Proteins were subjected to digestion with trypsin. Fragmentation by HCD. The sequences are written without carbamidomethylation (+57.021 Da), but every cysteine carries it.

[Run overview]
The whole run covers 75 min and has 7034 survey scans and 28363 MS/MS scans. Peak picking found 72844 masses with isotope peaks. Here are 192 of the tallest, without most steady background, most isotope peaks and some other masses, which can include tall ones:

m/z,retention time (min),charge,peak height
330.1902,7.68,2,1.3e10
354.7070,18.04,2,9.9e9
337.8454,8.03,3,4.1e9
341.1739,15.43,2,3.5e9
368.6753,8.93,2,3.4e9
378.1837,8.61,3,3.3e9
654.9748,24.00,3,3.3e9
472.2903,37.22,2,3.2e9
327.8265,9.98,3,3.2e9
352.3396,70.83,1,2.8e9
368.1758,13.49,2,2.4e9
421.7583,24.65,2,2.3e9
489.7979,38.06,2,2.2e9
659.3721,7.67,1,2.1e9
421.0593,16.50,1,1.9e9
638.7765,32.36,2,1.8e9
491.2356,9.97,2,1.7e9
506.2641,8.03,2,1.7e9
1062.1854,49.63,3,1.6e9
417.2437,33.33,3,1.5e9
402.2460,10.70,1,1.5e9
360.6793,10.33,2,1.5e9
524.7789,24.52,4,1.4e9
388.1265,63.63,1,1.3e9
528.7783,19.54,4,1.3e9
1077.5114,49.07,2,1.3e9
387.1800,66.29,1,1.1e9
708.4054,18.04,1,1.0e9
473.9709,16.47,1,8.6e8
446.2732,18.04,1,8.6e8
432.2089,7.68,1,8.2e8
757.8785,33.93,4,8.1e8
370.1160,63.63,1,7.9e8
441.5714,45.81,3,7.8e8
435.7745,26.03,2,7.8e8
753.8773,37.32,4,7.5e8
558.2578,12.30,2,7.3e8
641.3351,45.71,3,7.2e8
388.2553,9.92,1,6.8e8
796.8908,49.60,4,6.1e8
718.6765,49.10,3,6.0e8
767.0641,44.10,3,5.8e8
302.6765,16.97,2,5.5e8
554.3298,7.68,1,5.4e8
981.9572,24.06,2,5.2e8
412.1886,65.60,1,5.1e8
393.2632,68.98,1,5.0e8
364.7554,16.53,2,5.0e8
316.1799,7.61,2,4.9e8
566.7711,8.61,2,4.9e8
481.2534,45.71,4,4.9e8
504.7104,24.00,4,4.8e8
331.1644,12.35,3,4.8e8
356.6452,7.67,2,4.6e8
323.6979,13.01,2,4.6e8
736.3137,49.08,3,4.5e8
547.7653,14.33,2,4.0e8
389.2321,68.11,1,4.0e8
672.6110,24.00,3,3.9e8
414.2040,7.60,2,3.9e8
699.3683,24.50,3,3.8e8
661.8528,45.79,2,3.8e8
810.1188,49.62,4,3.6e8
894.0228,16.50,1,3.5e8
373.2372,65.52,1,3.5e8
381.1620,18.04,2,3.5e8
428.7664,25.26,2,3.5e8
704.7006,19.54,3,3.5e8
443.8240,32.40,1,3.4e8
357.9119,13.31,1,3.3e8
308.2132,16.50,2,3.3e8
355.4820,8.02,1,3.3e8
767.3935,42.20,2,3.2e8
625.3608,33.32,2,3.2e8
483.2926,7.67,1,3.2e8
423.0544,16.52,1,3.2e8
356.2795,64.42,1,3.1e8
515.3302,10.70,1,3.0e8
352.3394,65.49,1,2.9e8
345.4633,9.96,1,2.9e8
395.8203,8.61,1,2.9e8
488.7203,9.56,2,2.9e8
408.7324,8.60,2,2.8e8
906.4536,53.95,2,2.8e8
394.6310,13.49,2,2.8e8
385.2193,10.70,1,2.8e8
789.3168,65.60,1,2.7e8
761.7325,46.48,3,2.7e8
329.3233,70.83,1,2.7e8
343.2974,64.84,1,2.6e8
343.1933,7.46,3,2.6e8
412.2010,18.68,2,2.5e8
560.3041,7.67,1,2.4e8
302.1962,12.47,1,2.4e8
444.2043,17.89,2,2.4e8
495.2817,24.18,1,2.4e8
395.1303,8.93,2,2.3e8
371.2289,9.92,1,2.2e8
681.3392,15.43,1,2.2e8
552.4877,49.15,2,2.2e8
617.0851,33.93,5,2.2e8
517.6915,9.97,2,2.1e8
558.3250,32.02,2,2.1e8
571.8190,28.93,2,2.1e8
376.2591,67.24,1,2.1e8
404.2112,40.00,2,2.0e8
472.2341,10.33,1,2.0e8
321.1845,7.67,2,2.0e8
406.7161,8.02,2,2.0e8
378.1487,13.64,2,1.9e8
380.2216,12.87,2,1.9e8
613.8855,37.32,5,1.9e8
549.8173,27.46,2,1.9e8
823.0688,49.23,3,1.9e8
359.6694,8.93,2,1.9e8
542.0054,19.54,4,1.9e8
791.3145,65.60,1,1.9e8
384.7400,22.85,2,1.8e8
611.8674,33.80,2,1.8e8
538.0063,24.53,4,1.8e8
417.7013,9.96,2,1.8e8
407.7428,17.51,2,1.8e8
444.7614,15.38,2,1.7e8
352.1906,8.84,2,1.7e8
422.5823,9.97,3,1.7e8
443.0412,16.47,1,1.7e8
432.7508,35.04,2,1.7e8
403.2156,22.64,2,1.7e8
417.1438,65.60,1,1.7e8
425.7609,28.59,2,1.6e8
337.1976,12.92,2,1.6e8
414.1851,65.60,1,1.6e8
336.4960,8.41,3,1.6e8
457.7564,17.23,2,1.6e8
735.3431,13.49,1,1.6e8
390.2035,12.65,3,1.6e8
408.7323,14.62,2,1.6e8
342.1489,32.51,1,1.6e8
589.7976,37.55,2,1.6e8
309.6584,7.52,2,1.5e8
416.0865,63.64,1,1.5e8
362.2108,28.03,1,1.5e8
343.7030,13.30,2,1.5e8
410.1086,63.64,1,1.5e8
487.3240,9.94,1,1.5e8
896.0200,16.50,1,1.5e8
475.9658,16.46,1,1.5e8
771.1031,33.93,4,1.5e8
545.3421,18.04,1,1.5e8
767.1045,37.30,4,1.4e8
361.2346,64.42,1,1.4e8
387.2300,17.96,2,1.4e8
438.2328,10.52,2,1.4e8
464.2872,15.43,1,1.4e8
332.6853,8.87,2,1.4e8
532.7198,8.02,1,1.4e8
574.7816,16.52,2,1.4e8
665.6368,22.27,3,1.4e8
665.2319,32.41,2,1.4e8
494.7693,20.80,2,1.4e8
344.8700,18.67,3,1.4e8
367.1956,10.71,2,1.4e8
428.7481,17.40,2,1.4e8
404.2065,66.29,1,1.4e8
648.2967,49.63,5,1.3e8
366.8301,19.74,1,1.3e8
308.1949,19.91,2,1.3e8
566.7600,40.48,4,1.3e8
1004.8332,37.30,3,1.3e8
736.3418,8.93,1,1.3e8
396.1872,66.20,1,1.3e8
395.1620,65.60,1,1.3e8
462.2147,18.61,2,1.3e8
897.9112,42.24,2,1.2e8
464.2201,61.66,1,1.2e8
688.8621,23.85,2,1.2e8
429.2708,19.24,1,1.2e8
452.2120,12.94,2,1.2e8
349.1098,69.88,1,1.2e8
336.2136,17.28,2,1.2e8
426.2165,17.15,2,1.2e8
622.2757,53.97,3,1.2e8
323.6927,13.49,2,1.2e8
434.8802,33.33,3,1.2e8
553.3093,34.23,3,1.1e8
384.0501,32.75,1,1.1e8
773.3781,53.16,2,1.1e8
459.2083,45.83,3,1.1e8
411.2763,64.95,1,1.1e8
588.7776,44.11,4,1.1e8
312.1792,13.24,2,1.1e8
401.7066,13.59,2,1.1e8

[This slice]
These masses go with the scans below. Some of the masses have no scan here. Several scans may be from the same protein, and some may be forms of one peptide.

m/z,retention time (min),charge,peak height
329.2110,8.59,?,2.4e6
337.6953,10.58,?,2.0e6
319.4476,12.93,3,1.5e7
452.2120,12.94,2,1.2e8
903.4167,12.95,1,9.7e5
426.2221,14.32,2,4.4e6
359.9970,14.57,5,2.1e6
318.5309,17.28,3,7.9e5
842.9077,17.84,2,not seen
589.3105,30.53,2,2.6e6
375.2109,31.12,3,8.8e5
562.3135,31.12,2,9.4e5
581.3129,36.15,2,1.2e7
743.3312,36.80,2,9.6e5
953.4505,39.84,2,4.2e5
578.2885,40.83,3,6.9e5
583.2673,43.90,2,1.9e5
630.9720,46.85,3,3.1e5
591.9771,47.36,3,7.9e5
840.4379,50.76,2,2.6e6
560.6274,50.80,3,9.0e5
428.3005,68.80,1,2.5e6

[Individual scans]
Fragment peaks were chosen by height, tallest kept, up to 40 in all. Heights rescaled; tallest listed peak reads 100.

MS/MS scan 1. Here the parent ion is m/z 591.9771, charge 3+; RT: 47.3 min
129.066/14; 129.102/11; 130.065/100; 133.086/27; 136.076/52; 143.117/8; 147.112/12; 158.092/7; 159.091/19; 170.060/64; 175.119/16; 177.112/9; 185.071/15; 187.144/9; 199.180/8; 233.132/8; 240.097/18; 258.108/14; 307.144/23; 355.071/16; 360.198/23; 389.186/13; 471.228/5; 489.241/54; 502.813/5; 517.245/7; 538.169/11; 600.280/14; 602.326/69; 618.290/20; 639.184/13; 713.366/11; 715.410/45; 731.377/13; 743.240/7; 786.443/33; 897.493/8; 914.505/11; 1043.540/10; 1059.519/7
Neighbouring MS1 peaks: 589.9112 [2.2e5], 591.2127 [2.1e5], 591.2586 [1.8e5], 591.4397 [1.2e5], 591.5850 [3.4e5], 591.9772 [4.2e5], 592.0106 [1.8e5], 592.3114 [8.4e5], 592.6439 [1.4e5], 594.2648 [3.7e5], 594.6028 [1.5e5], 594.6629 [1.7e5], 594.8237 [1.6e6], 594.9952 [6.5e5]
Candidate: no reliable match

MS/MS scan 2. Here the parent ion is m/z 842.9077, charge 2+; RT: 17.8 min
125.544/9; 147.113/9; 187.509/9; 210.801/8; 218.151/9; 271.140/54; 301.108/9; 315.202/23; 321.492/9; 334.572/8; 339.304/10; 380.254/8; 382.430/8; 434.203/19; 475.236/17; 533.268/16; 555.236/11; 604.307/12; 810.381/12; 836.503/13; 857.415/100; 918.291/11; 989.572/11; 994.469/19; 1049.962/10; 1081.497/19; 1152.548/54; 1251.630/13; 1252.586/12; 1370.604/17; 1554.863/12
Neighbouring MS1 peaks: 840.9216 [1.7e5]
Candidate: AAQYVAAH(+15.99)PGEVCPAK
Confidence: 0.40
Marked peaks:
125.544/9 (none); 147.113/9 (y1); 187.509/9 (none); 210.801/8 (none); 218.151/9 (y2); 271.140/54 (b3); 301.108/9 (none); 315.202/23 (y3); 321.492/9 (none); 334.572/8 (none); 339.304/10 (none); 380.254/8 (none); 382.430/8 (none); 434.203/19 (b4); 475.236/17 (y4); 533.268/16 (b5); 555.236/11 (none); 604.307/12 (b6); 810.381/12 (b8-H2O); 836.503/13 (none); 857.415/100 (y8); 918.291/11 (none); 989.572/11 (none); 994.469/19 (none); 1049.962/10 (none); 1081.497/19 (y10); 1152.548/54 (y11); 1251.630/13 (y12); 1252.586/12 (none); 1370.604/17 (b13); 1554.863/12 (none)

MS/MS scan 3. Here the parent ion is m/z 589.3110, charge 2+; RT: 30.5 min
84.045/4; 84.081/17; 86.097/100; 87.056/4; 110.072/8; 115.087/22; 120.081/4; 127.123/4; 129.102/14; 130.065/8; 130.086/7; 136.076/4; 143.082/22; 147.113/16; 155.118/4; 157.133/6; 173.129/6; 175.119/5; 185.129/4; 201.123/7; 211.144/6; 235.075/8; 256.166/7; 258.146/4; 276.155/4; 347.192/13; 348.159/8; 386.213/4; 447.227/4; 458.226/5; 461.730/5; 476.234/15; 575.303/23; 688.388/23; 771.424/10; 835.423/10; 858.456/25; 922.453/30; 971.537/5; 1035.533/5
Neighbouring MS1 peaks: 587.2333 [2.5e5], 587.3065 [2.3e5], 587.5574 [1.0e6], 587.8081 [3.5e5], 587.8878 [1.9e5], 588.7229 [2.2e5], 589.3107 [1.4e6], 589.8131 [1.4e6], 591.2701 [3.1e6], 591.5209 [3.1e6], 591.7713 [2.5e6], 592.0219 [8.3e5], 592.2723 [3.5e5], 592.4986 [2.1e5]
Candidate: AALSM(+15.99)IVQ(+0.98)AEK
Confidence: 0.99
Marked peaks:
84.045/4 (imm. E-H2O); 84.081/17 (imm. K-NH3); 86.097/100 (imm. L/I); 87.056/4 (none); 110.072/8 (none); 115.087/22 (a2); 120.081/4 (none); 127.123/4 (none); 129.102/14 (y1-H2O); 130.065/8 (none); 130.086/7 (y1-NH3); 136.076/4 (none); 143.082/22 (b2); 147.113/16 (y1); 155.118/4 (none); 157.133/6 (AL-CO internal); 173.129/6 (LS-CO internal); 175.119/5 (none); 185.129/4 (AL internal); 201.123/7 (LS internal); 211.144/6 (none); 235.075/8 (SM(+15.99) internal); 256.166/7 (b3); 258.146/4 (y2-H2O); 276.155/4 (y2); 347.192/13 (y3); 348.159/8 (LSM(+15.99) internal); 386.213/4 (none); 447.227/4 (SM(+15.99)IV internal); 458.226/5 (y4-H2O); 461.730/5 (y8(2+)); 476.234/15 (y4); 575.303/23 (y5); 688.388/23 (y6); 771.424/10 (y7-CH4SO); 835.423/10 (y7); 858.456/25 (y8-CH4SO); 922.453/30 (y8); 971.537/5 (y9-CH4SO); 1035.533/5 (y9)

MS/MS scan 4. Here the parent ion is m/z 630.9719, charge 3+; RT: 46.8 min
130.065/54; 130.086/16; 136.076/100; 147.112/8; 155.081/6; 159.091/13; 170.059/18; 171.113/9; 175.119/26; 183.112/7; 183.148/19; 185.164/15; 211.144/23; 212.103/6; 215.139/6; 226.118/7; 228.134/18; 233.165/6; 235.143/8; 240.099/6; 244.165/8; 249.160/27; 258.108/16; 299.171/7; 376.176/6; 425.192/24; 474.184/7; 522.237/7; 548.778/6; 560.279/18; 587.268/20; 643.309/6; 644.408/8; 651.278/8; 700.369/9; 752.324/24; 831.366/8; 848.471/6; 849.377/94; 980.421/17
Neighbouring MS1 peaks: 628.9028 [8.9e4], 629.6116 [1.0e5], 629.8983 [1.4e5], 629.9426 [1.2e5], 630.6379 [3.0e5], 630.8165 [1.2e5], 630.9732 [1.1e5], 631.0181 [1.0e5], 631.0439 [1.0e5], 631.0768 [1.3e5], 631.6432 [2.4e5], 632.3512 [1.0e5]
Candidate: SEQELIPIMPTEEMSR selected as M+1
Confidence: 0.99
Marked peaks:
130.065/54 (none); 130.086/16 (none); 136.076/100 (none); 147.112/8 (none); 155.081/6 (none); 159.091/13 (none); 170.059/18 (none); 171.113/9 (none); 175.119/26 (y1); 183.112/7 (none); 183.148/19 (none); 185.164/15 (none); 211.144/23 (none); 212.103/6 (none); 215.139/6 (none); 226.118/7 (none); 228.134/18 (none); 233.165/6 (none); 235.143/8 (none); 240.099/6 (none); 244.165/8 (none); 249.160/27 (none); 258.108/16 (none); 299.171/7 (none); 376.176/6 (none); 425.192/24 (y7(2+)); 474.184/7 (b4); 522.237/7 (y4); 548.778/6 (none); 560.279/18 (none); 587.268/20 (b5); 643.309/6 (none); 644.408/8 (none); 651.278/8 (y5); 700.369/9 (none); 752.324/24 (y6); 831.366/8 (y7-H2O); 848.471/6 (none); 849.377/94 (y7); 980.421/17 (y8)

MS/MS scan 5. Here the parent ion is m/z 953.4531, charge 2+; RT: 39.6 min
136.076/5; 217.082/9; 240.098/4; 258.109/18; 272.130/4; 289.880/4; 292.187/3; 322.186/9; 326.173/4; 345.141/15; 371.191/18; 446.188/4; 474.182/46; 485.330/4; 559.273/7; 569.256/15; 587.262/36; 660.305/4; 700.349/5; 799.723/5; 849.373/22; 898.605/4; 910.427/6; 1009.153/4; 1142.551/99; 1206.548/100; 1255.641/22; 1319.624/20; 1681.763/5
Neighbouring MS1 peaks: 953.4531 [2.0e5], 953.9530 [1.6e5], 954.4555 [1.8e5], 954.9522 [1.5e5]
Candidate: SEQELIPIM(+15.99)PTEEMSR
Confidence: 0.90
Marked peaks:
136.076/5 (none); 217.082/9 (b2); 240.098/4 (EQ-H2O internal); 258.109/18 (EQ internal); 272.130/4 (none); 289.880/4 (none); 292.187/3 (none); 322.186/9 (none); 326.173/4 (none); 345.141/15 (b3); 371.191/18 (QEL internal); 446.188/4 (a4); 474.182/46 (b4); 485.330/4 (none); 559.273/7 (a5); 569.256/15 (b5-H2O); 587.262/36 (b5); 660.305/4 (none); 700.349/5 (b6); 799.723/5 (none); 849.373/22 (y7); 898.605/4 (none); 910.427/6 (none); 1009.153/4 (none); 1142.551/99 (y10-CH4SO); 1206.548/100 (y10); 1255.641/22 (b11); 1319.624/20 (y11); 1681.763/5 (none)

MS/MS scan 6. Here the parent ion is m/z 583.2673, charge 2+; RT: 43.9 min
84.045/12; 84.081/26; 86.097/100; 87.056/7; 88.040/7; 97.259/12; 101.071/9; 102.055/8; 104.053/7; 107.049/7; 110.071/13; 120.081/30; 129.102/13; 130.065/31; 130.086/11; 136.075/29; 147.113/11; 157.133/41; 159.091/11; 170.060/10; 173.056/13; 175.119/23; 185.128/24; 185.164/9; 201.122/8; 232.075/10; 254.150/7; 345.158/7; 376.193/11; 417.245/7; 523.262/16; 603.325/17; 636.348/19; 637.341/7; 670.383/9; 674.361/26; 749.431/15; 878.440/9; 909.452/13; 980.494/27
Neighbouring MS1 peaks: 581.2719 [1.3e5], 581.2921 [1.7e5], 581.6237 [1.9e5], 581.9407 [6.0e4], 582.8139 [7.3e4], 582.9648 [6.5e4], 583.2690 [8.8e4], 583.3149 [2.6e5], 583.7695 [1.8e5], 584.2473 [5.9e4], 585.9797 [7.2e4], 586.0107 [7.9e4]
Candidate: DGDGFAWLER
Confidence: 0.99
Marked peaks:
84.045/12 (imm. E-H2O); 84.081/26 (none); 86.097/100 (imm. L/I); 87.056/7 (none); 88.040/7 (a1); 97.259/12 (none); 101.071/9 (none); 102.055/8 (imm. E); 104.053/7 (none); 107.049/7 (none); 110.071/13 (none); 120.081/30 (imm. F); 129.102/13 (none); 130.065/31 (none); 130.086/11 (none); 136.075/29 (none); 147.113/11 (none); 157.133/41 (none); 159.091/11 (imm. W); 170.060/10 (none); 173.056/13 (b2); 175.119/23 (y1); 185.128/24 (none); 185.164/9 (none); 201.122/8 (none); 232.075/10 (none); 254.150/7 (none); 345.158/7 (none); 376.193/11 (none); 417.245/7 (y3); 523.262/16 (none); 603.325/17 (y4); 636.348/19 (none); 637.341/7 (none); 670.383/9 (none); 674.361/26 (y5); 749.431/15 (none); 878.440/9 (none); 909.452/13 (none); 980.494/27 (none)

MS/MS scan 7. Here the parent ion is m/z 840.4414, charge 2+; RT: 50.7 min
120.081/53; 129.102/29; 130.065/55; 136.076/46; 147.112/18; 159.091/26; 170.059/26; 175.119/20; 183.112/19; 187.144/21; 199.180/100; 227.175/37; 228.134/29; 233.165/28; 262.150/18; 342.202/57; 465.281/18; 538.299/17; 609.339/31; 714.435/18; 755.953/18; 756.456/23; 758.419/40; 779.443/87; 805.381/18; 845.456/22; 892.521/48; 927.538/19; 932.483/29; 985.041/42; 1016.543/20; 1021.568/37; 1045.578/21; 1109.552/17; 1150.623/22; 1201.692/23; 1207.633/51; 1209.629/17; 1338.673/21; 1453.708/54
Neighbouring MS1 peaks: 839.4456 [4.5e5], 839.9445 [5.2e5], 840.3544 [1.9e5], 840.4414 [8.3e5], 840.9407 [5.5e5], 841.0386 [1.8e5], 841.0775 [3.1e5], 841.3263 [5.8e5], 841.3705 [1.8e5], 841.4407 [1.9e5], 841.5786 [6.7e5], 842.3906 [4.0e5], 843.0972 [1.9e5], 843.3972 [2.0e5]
Candidate: LIDMGEEIGLATVYR
Confidence: 0.99
Marked peaks:
120.081/53 (none); 129.102/29 (none); 130.065/55 (none); 136.076/46 (imm. Y); 147.112/18 (none); 159.091/26 (none); 170.059/26 (none); 175.119/20 (y1); 183.112/19 (none); 187.144/21 (none); 199.180/100 (a2); 227.175/37 (b2); 228.134/29 (none); 233.165/28 (none); 262.150/18 (none); 342.202/57 (b3); 465.281/18 (none); 538.299/17 (y4); 609.339/31 (y5); 714.435/18 (none); 755.953/18 (none); 756.456/23 (none); 758.419/40 (none); 779.443/87 (y7); 805.381/18 (none); 845.456/22 (none); 892.521/48 (y8); 927.538/19 (none); 932.483/29 (none); 985.041/42 (none); 1016.543/20 (none); 1021.568/37 (y9); 1045.578/21 (none); 1109.552/17 (none); 1150.623/22 (none); 1201.692/23 (none); 1207.633/51 (y11); 1209.629/17 (none); 1338.673/21 (y12); 1453.708/54 (y13)

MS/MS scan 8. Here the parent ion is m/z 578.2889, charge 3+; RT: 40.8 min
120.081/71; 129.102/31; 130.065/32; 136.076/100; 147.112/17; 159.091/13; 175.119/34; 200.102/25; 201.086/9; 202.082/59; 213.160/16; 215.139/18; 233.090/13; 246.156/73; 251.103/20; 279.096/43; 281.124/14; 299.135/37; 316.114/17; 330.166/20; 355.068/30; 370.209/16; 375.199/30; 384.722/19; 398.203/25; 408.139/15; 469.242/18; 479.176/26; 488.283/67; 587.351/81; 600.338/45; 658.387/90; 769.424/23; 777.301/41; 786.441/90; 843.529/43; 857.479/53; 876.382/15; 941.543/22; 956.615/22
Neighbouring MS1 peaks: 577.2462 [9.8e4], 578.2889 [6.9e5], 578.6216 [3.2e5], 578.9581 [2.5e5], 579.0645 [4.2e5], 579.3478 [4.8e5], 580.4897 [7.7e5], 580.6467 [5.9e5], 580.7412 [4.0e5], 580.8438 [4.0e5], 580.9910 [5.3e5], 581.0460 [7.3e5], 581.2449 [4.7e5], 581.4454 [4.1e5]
Candidate: unknown

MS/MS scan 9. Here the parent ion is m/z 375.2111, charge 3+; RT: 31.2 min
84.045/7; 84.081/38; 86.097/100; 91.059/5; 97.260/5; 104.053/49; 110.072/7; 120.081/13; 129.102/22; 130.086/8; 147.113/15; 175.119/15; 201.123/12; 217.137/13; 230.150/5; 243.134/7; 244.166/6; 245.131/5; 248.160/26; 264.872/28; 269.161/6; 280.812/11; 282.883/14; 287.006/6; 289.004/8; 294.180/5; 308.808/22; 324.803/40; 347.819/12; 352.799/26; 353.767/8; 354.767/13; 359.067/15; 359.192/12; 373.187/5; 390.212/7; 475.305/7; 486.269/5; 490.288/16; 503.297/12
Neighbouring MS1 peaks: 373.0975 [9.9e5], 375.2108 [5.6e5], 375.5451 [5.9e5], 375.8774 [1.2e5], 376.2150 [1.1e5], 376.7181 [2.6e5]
Candidate: KFNLMLETK
Confidence: 0.99
Marked peaks:
84.045/7 (imm. E-H2O); 84.081/38 (imm. K-NH3); 86.097/100 (imm. L/I); 91.059/5 (none); 97.260/5 (none); 104.053/49 (imm. M); 110.072/7 (none); 120.081/13 (imm. F); 129.102/22 (y1-H2O); 130.086/8 (y1-NH3); 147.113/15 (y1); 175.119/15 (none); 201.123/12 (none); 217.137/13 (LM-CO internal); 230.150/5 (y2-H2O); 243.134/7 (LE internal); 244.166/6 (none); 245.131/5 (LM internal); 248.160/26 (y2); 264.872/28 (none); 269.161/6 (none); 280.812/11 (none); 282.883/14 (none); 287.006/6 (none); 289.004/8 (none); 294.180/5 (none); 308.808/22 (none); 324.803/40 (none); 347.819/12 (none); 352.799/26 (none); 353.767/8 (none); 354.767/13 (none); 359.067/15 (none); 359.192/12 (y3-H2O); 373.187/5 (b3-NH3); 390.212/7 (b3); 475.305/7 (a4); 486.269/5 (b4-NH3); 490.288/16 (y4); 503.297/12 (b4)

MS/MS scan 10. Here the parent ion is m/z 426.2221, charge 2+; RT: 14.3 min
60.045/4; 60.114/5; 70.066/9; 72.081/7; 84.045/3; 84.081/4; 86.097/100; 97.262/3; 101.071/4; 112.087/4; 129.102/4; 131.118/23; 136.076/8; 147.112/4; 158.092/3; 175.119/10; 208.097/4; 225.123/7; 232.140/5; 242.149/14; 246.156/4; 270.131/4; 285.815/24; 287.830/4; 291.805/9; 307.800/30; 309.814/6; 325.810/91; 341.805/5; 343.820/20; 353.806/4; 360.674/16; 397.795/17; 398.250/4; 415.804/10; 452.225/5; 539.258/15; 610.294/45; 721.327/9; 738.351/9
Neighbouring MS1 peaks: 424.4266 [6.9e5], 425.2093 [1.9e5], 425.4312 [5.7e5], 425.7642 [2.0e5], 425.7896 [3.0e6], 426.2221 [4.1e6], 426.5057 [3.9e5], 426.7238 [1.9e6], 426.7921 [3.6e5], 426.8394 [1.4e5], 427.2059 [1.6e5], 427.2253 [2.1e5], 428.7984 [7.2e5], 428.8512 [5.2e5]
Candidate: IQASGYGR
Confidence: 0.99
Marked peaks:
60.045/4 (imm. S); 60.114/5 (none); 70.066/9 (none); 72.081/7 (none); 84.045/3 (imm. Q-NH3); 84.081/4 (none); 86.097/100 (imm. L/I); 97.262/3 (none); 101.071/4 (imm. Q); 112.087/4 (imm. R-NH3); 129.102/4 (none); 131.118/23 (none); 136.076/8 (imm. Y); 147.112/4 (none); 158.092/3 (y1-NH3); 175.119/10 (y1); 208.097/4 (none); 225.123/7 (b2-NH3); 232.140/5 (y2); 242.149/14 (b2); 246.156/4 (none); 270.131/4 (y5(2+)); 285.815/24 (none); 287.830/4 (none); 291.805/9 (none); 307.800/30 (none); 309.814/6 (none); 325.810/91 (none); 341.805/5 (none); 343.820/20 (none); 353.806/4 (none); 360.674/16 (y7-H2O(2+)); 397.795/17 (none); 398.250/4 (none); 415.804/10 (none); 452.225/5 (y4); 539.258/15 (y5); 610.294/45 (y6); 721.327/9 (y7-NH3); 738.351/9 (y7)

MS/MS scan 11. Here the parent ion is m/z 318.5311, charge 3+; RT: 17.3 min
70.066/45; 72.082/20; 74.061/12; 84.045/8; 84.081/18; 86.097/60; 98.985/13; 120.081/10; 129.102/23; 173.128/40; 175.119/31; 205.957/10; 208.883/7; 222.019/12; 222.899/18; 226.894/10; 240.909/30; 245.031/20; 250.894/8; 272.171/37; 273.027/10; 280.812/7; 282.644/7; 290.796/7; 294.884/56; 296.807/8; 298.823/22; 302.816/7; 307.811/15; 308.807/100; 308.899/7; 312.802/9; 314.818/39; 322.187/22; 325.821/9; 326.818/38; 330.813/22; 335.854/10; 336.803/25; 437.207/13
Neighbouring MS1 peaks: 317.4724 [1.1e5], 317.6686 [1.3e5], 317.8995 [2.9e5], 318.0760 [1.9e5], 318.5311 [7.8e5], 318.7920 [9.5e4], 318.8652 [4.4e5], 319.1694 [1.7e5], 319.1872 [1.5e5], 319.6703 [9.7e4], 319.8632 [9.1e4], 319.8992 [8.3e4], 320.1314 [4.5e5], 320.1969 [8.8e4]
Candidate: LKITPEPR
Confidence: 0.85
Marked peaks:
70.066/45 (imm. P); 72.082/20 (none); 74.061/12 (imm. T); 84.045/8 (imm. E-H2O); 84.081/18 (imm. K-NH3); 86.097/60 (imm. L/I); 98.985/13 (none); 120.081/10 (none); 129.102/23 (none); 173.128/40 (none); 175.119/31 (y1); 205.957/10 (none); 208.883/7 (none); 222.019/12 (none); 222.899/18 (none); 226.894/10 (none); 240.909/30 (none); 245.031/20 (none); 250.894/8 (none); 272.171/37 (y2); 273.027/10 (none); 280.812/7 (none); 282.644/7 (none); 290.796/7 (none); 294.884/56 (none); 296.807/8 (none); 298.823/22 (none); 302.816/7 (none); 307.811/15 (none); 308.807/100 (none); 308.899/7 (none); 312.802/9 (none); 314.818/39 (none); 322.187/22 (none); 325.821/9 (none); 326.818/38 (none); 330.813/22 (none); 335.854/10 (none); 336.803/25 (none); 437.207/13 (none)

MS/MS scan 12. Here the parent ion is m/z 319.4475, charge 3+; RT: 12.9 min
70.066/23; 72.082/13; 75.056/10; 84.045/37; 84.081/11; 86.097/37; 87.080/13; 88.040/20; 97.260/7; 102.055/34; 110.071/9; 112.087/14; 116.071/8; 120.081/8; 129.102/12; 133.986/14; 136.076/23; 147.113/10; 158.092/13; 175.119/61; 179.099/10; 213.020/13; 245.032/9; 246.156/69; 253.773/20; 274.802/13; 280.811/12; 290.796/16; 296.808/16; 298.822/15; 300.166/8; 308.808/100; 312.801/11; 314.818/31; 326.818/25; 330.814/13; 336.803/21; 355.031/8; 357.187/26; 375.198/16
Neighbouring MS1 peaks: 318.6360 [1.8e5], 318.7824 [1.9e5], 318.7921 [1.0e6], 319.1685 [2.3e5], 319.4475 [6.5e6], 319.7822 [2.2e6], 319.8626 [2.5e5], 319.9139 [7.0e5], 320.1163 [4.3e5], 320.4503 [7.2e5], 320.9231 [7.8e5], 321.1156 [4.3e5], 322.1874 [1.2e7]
Candidate: GQDLDEAR + an iron(III) ion in place of three protons (+52.911 Da) (site open)
Confidence: 0.40
Marked peaks:
70.066/23 (none); 72.082/13 (none); 75.056/10 (none); 84.045/37 (imm. E-H2O); 84.081/11 (none); 86.097/37 (imm. L/I); 87.080/13 (none); 88.040/20 (imm. D); 97.260/7 (none); 102.055/34 (imm. E); 110.071/9 (none); 112.087/14 (imm. R-NH3); 116.071/8 (none); 120.081/8 (none); 129.102/12 (none); 133.986/14 (none); 136.076/23 (none); 147.113/10 (none); 158.092/13 (a2); 175.119/61 (y1); 179.099/10 (y3-H2O(2+)); 213.020/13 (none); 245.032/9 (none); 246.156/69 (y2); 253.773/20 (none); 274.802/13 (none); 280.811/12 (none); 290.796/16 (none); 296.808/16 (none); 298.822/15 (none); 300.166/8 (none); 308.808/100 (none); 312.801/11 (none); 314.818/31 (none); 326.818/25 (none); 330.814/13 (none); 336.803/21 (none); 355.031/8 (none); 357.187/26 (y3-H2O); 375.198/16 (y3)

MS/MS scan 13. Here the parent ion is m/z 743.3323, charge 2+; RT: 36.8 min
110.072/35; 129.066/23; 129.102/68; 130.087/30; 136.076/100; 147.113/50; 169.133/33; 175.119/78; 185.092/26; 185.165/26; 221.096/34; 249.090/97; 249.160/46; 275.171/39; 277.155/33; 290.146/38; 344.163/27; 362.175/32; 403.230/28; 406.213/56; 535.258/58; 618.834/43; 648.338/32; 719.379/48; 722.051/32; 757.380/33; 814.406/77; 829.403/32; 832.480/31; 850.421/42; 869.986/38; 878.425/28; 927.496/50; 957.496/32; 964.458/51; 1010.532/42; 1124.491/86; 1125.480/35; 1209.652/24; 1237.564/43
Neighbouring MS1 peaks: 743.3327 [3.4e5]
Candidate: M(+15.99)TLCNMAIEMGAK
Confidence: 0.99
Marked peaks:
110.072/35 (none); 129.066/23 (GA internal); 129.102/68 (y1-H2O); 130.087/30 (y1-NH3); 136.076/100 (none); 147.113/50 (y1); 169.133/33 (none); 175.119/78 (none); 185.092/26 (b2-CH4SO); 185.165/26 (none); 221.096/34 (a2); 249.090/97 (b2); 249.160/46 (none); 275.171/39 (y3); 277.155/33 (none); 290.146/38 (none); 344.163/27 (b3-H2O); 362.175/32 (b3); 403.230/28 (none); 406.213/56 (y4); 535.258/58 (y5); 618.834/43 (none); 648.338/32 (y6); 719.379/48 (y7); 722.051/32 (none); 757.380/33 (none); 814.406/77 (none); 829.403/32 (none); 832.480/31 (none); 850.421/42 (y8); 869.986/38 (none); 878.425/28 (none); 927.496/50 (none); 957.496/32 (none); 964.458/51 (y9); 1010.532/42 (none); 1124.491/86 (y10); 1125.480/35 (none); 1209.652/24 (none); 1237.564/43 (y11)

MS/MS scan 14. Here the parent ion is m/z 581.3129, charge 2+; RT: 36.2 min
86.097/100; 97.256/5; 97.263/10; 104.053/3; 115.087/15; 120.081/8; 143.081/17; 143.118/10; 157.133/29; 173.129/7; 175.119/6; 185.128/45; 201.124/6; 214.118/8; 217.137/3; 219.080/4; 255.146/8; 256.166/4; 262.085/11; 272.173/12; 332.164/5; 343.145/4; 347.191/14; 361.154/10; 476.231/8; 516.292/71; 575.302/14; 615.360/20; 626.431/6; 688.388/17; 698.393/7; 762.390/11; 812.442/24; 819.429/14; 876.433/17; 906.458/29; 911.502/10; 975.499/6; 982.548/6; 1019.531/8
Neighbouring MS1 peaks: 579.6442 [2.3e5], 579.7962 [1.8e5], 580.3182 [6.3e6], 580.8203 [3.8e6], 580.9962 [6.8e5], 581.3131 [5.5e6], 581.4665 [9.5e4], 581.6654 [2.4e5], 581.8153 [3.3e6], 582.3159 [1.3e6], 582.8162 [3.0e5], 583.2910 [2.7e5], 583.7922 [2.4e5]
Relative to scan 3, this peptide measures about 16.00 Da lighter. Shared peaks include that scan's b2, b3, y3, y4, y5 and y6. Moved by the same mass: that scan's y7 to 819.429, y8 to 906.458, y9 to 1019.531.
Candidate: AALSMIVQ(+0.98)AEK
Confidence: 0.99
Marked peaks:
86.097/100 (imm. L/I); 97.256/5 (none); 97.263/10 (none); 104.053/3 (imm. M); 115.087/15 (a2); 120.081/8 (none); 143.081/17 (b2); 143.118/10 (none); 157.133/29 (none); 173.129/7 (none); 175.119/6 (none); 185.128/45 (none); 201.124/6 (none); 214.118/8 (none); 217.137/3 (none); 219.080/4 (none); 255.146/8 (none); 256.166/4 (b3); 262.085/11 (none); 272.173/12 (none); 332.164/5 (LSM internal); 343.145/4 (none); 347.191/14 (y3); 361.154/10 (none); 476.231/8 (y4); 516.292/71 (none); 575.302/14 (y5); 615.360/20 (none); 626.431/6 (none); 688.388/17 (y6); 698.393/7 (none); 762.390/11 (none); 812.442/24 (none); 819.429/14 (y7); 876.433/17 (none); 906.458/29 (y8); 911.502/10 (none); 975.499/6 (none); 982.548/6 (none); 1019.531/8 (y9)

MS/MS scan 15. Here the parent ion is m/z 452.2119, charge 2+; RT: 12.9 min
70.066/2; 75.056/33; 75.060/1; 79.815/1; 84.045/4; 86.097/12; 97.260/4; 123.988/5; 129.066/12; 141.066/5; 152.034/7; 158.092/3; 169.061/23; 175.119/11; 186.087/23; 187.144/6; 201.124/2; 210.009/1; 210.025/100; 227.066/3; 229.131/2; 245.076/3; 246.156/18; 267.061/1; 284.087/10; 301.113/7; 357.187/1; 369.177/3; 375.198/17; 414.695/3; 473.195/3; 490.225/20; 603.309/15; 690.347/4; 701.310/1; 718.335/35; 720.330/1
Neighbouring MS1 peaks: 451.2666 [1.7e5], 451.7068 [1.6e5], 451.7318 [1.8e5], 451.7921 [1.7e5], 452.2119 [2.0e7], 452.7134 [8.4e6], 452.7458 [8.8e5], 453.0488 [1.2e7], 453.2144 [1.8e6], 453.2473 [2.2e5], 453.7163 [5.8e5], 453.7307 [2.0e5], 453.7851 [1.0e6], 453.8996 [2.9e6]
Candidate: GQDLDEAR
Confidence: 0.99
Marked peaks:
70.066/2 (none); 75.056/33 (none); 75.060/1 (none); 79.815/1 (none); 84.045/4 (imm. E-H2O); 86.097/12 (imm. L/I); 97.260/4 (none); 123.988/5 (none); 129.066/12 (none); 141.066/5 (none); 152.034/7 (none); 158.092/3 (a2); 169.061/23 (b2-NH3); 175.119/11 (y1); 186.087/23 (b2); 187.144/6 (none); 201.124/2 (none); 210.009/1 (none); 210.025/100 (none); 227.066/3 (DE-H2O internal); 229.131/2 (y2-NH3); 245.076/3 (DE internal); 246.156/18 (y2); 267.061/1 (none); 284.087/10 (b3-NH3); 301.113/7 (b3); 357.187/1 (y3-H2O); 369.177/3 (none); 375.198/17 (y3); 414.695/3 (y7-H2O(2+)); 473.195/3 (y4-NH3); 490.225/20 (y4); 603.309/15 (y5); 690.347/4 (none); 701.310/1 (y6-NH3); 718.335/35 (y6); 720.330/1 (none)

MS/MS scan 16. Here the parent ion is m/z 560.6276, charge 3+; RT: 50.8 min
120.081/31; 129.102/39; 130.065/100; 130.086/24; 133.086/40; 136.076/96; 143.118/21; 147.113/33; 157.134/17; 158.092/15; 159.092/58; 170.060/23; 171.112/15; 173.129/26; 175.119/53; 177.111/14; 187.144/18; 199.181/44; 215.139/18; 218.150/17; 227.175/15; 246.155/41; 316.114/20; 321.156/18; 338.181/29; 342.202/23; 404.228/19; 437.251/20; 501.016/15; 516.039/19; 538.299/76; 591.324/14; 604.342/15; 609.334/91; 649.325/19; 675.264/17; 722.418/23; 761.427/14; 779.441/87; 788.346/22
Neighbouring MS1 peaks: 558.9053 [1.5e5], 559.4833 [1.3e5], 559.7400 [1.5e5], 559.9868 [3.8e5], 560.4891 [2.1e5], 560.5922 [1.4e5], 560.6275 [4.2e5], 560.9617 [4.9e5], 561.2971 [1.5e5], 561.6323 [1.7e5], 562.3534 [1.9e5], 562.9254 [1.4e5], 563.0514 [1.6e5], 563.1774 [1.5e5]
Same neutral mass as scan 7, in a different charge state and at about the same time. Shared peaks include scan 7's b2, b3, y1, y4, y5 and y7.
Candidate: LIDMGEEIGLATVYR
Confidence: 0.99
Marked peaks:
120.081/31 (none); 129.102/39 (none); 130.065/100 (none); 130.086/24 (none); 133.086/40 (none); 136.076/96 (imm. Y); 143.118/21 (IG-CO internal); 147.113/33 (none); 157.134/17 (none); 158.092/15 (y1-NH3); 159.092/58 (none); 170.060/23 (none); 171.112/15 (IG internal); 173.129/26 (none); 175.119/53 (y1); 177.111/14 (none); 187.144/18 (none); 199.181/44 (a2); 215.139/18 (none); 218.150/17 (none); 227.175/15 (b2); 246.155/41 (none); 316.114/20 (GEE internal); 321.156/18 (y2-NH3); 338.181/29 (y2); 342.202/23 (b3); 404.228/19 (none); 437.251/20 (y3); 501.016/15 (none); 516.039/19 (none); 538.299/76 (y4); 591.324/14 (y5-H2O); 604.342/15 (none); 609.334/91 (y5); 649.325/19 (none); 675.264/17 (none); 722.418/23 (y6); 761.427/14 (y7-H2O); 779.441/87 (y7); 788.346/22 (b7)

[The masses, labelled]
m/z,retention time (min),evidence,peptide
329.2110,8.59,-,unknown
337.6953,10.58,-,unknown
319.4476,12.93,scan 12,GQDLDEAR + an iron(III) ion in place of three protons (+52.911 Da) (site open) (only a guess)
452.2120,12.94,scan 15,GQDLDEAR
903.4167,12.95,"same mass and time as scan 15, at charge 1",GQDLDEAR
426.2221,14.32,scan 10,IQASGYGR
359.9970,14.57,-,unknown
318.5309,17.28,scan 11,LKITPEPR
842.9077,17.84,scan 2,AAQYVAAH(+15.99)PGEVCPAK (only a guess)
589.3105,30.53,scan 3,AALSM(+15.99)IVQ(+0.98)AEK
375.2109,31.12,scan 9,KFNLMLETK
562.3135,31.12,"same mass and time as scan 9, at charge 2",KFNLMLETK
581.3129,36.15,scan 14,AALSMIVQ(+0.98)AEK
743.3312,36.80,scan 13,M(+15.99)TLCNMAIEMGAK
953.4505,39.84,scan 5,SEQELIPIM(+15.99)PTEEMSR
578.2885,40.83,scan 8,unknown
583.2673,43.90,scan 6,DGDGFAWLER
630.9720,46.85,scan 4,SEQELIPIMPTEEMSR selected as M+1
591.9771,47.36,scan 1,unknown
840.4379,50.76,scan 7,LIDMGEEIGLATVYR
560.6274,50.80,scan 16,LIDMGEEIGLATVYR
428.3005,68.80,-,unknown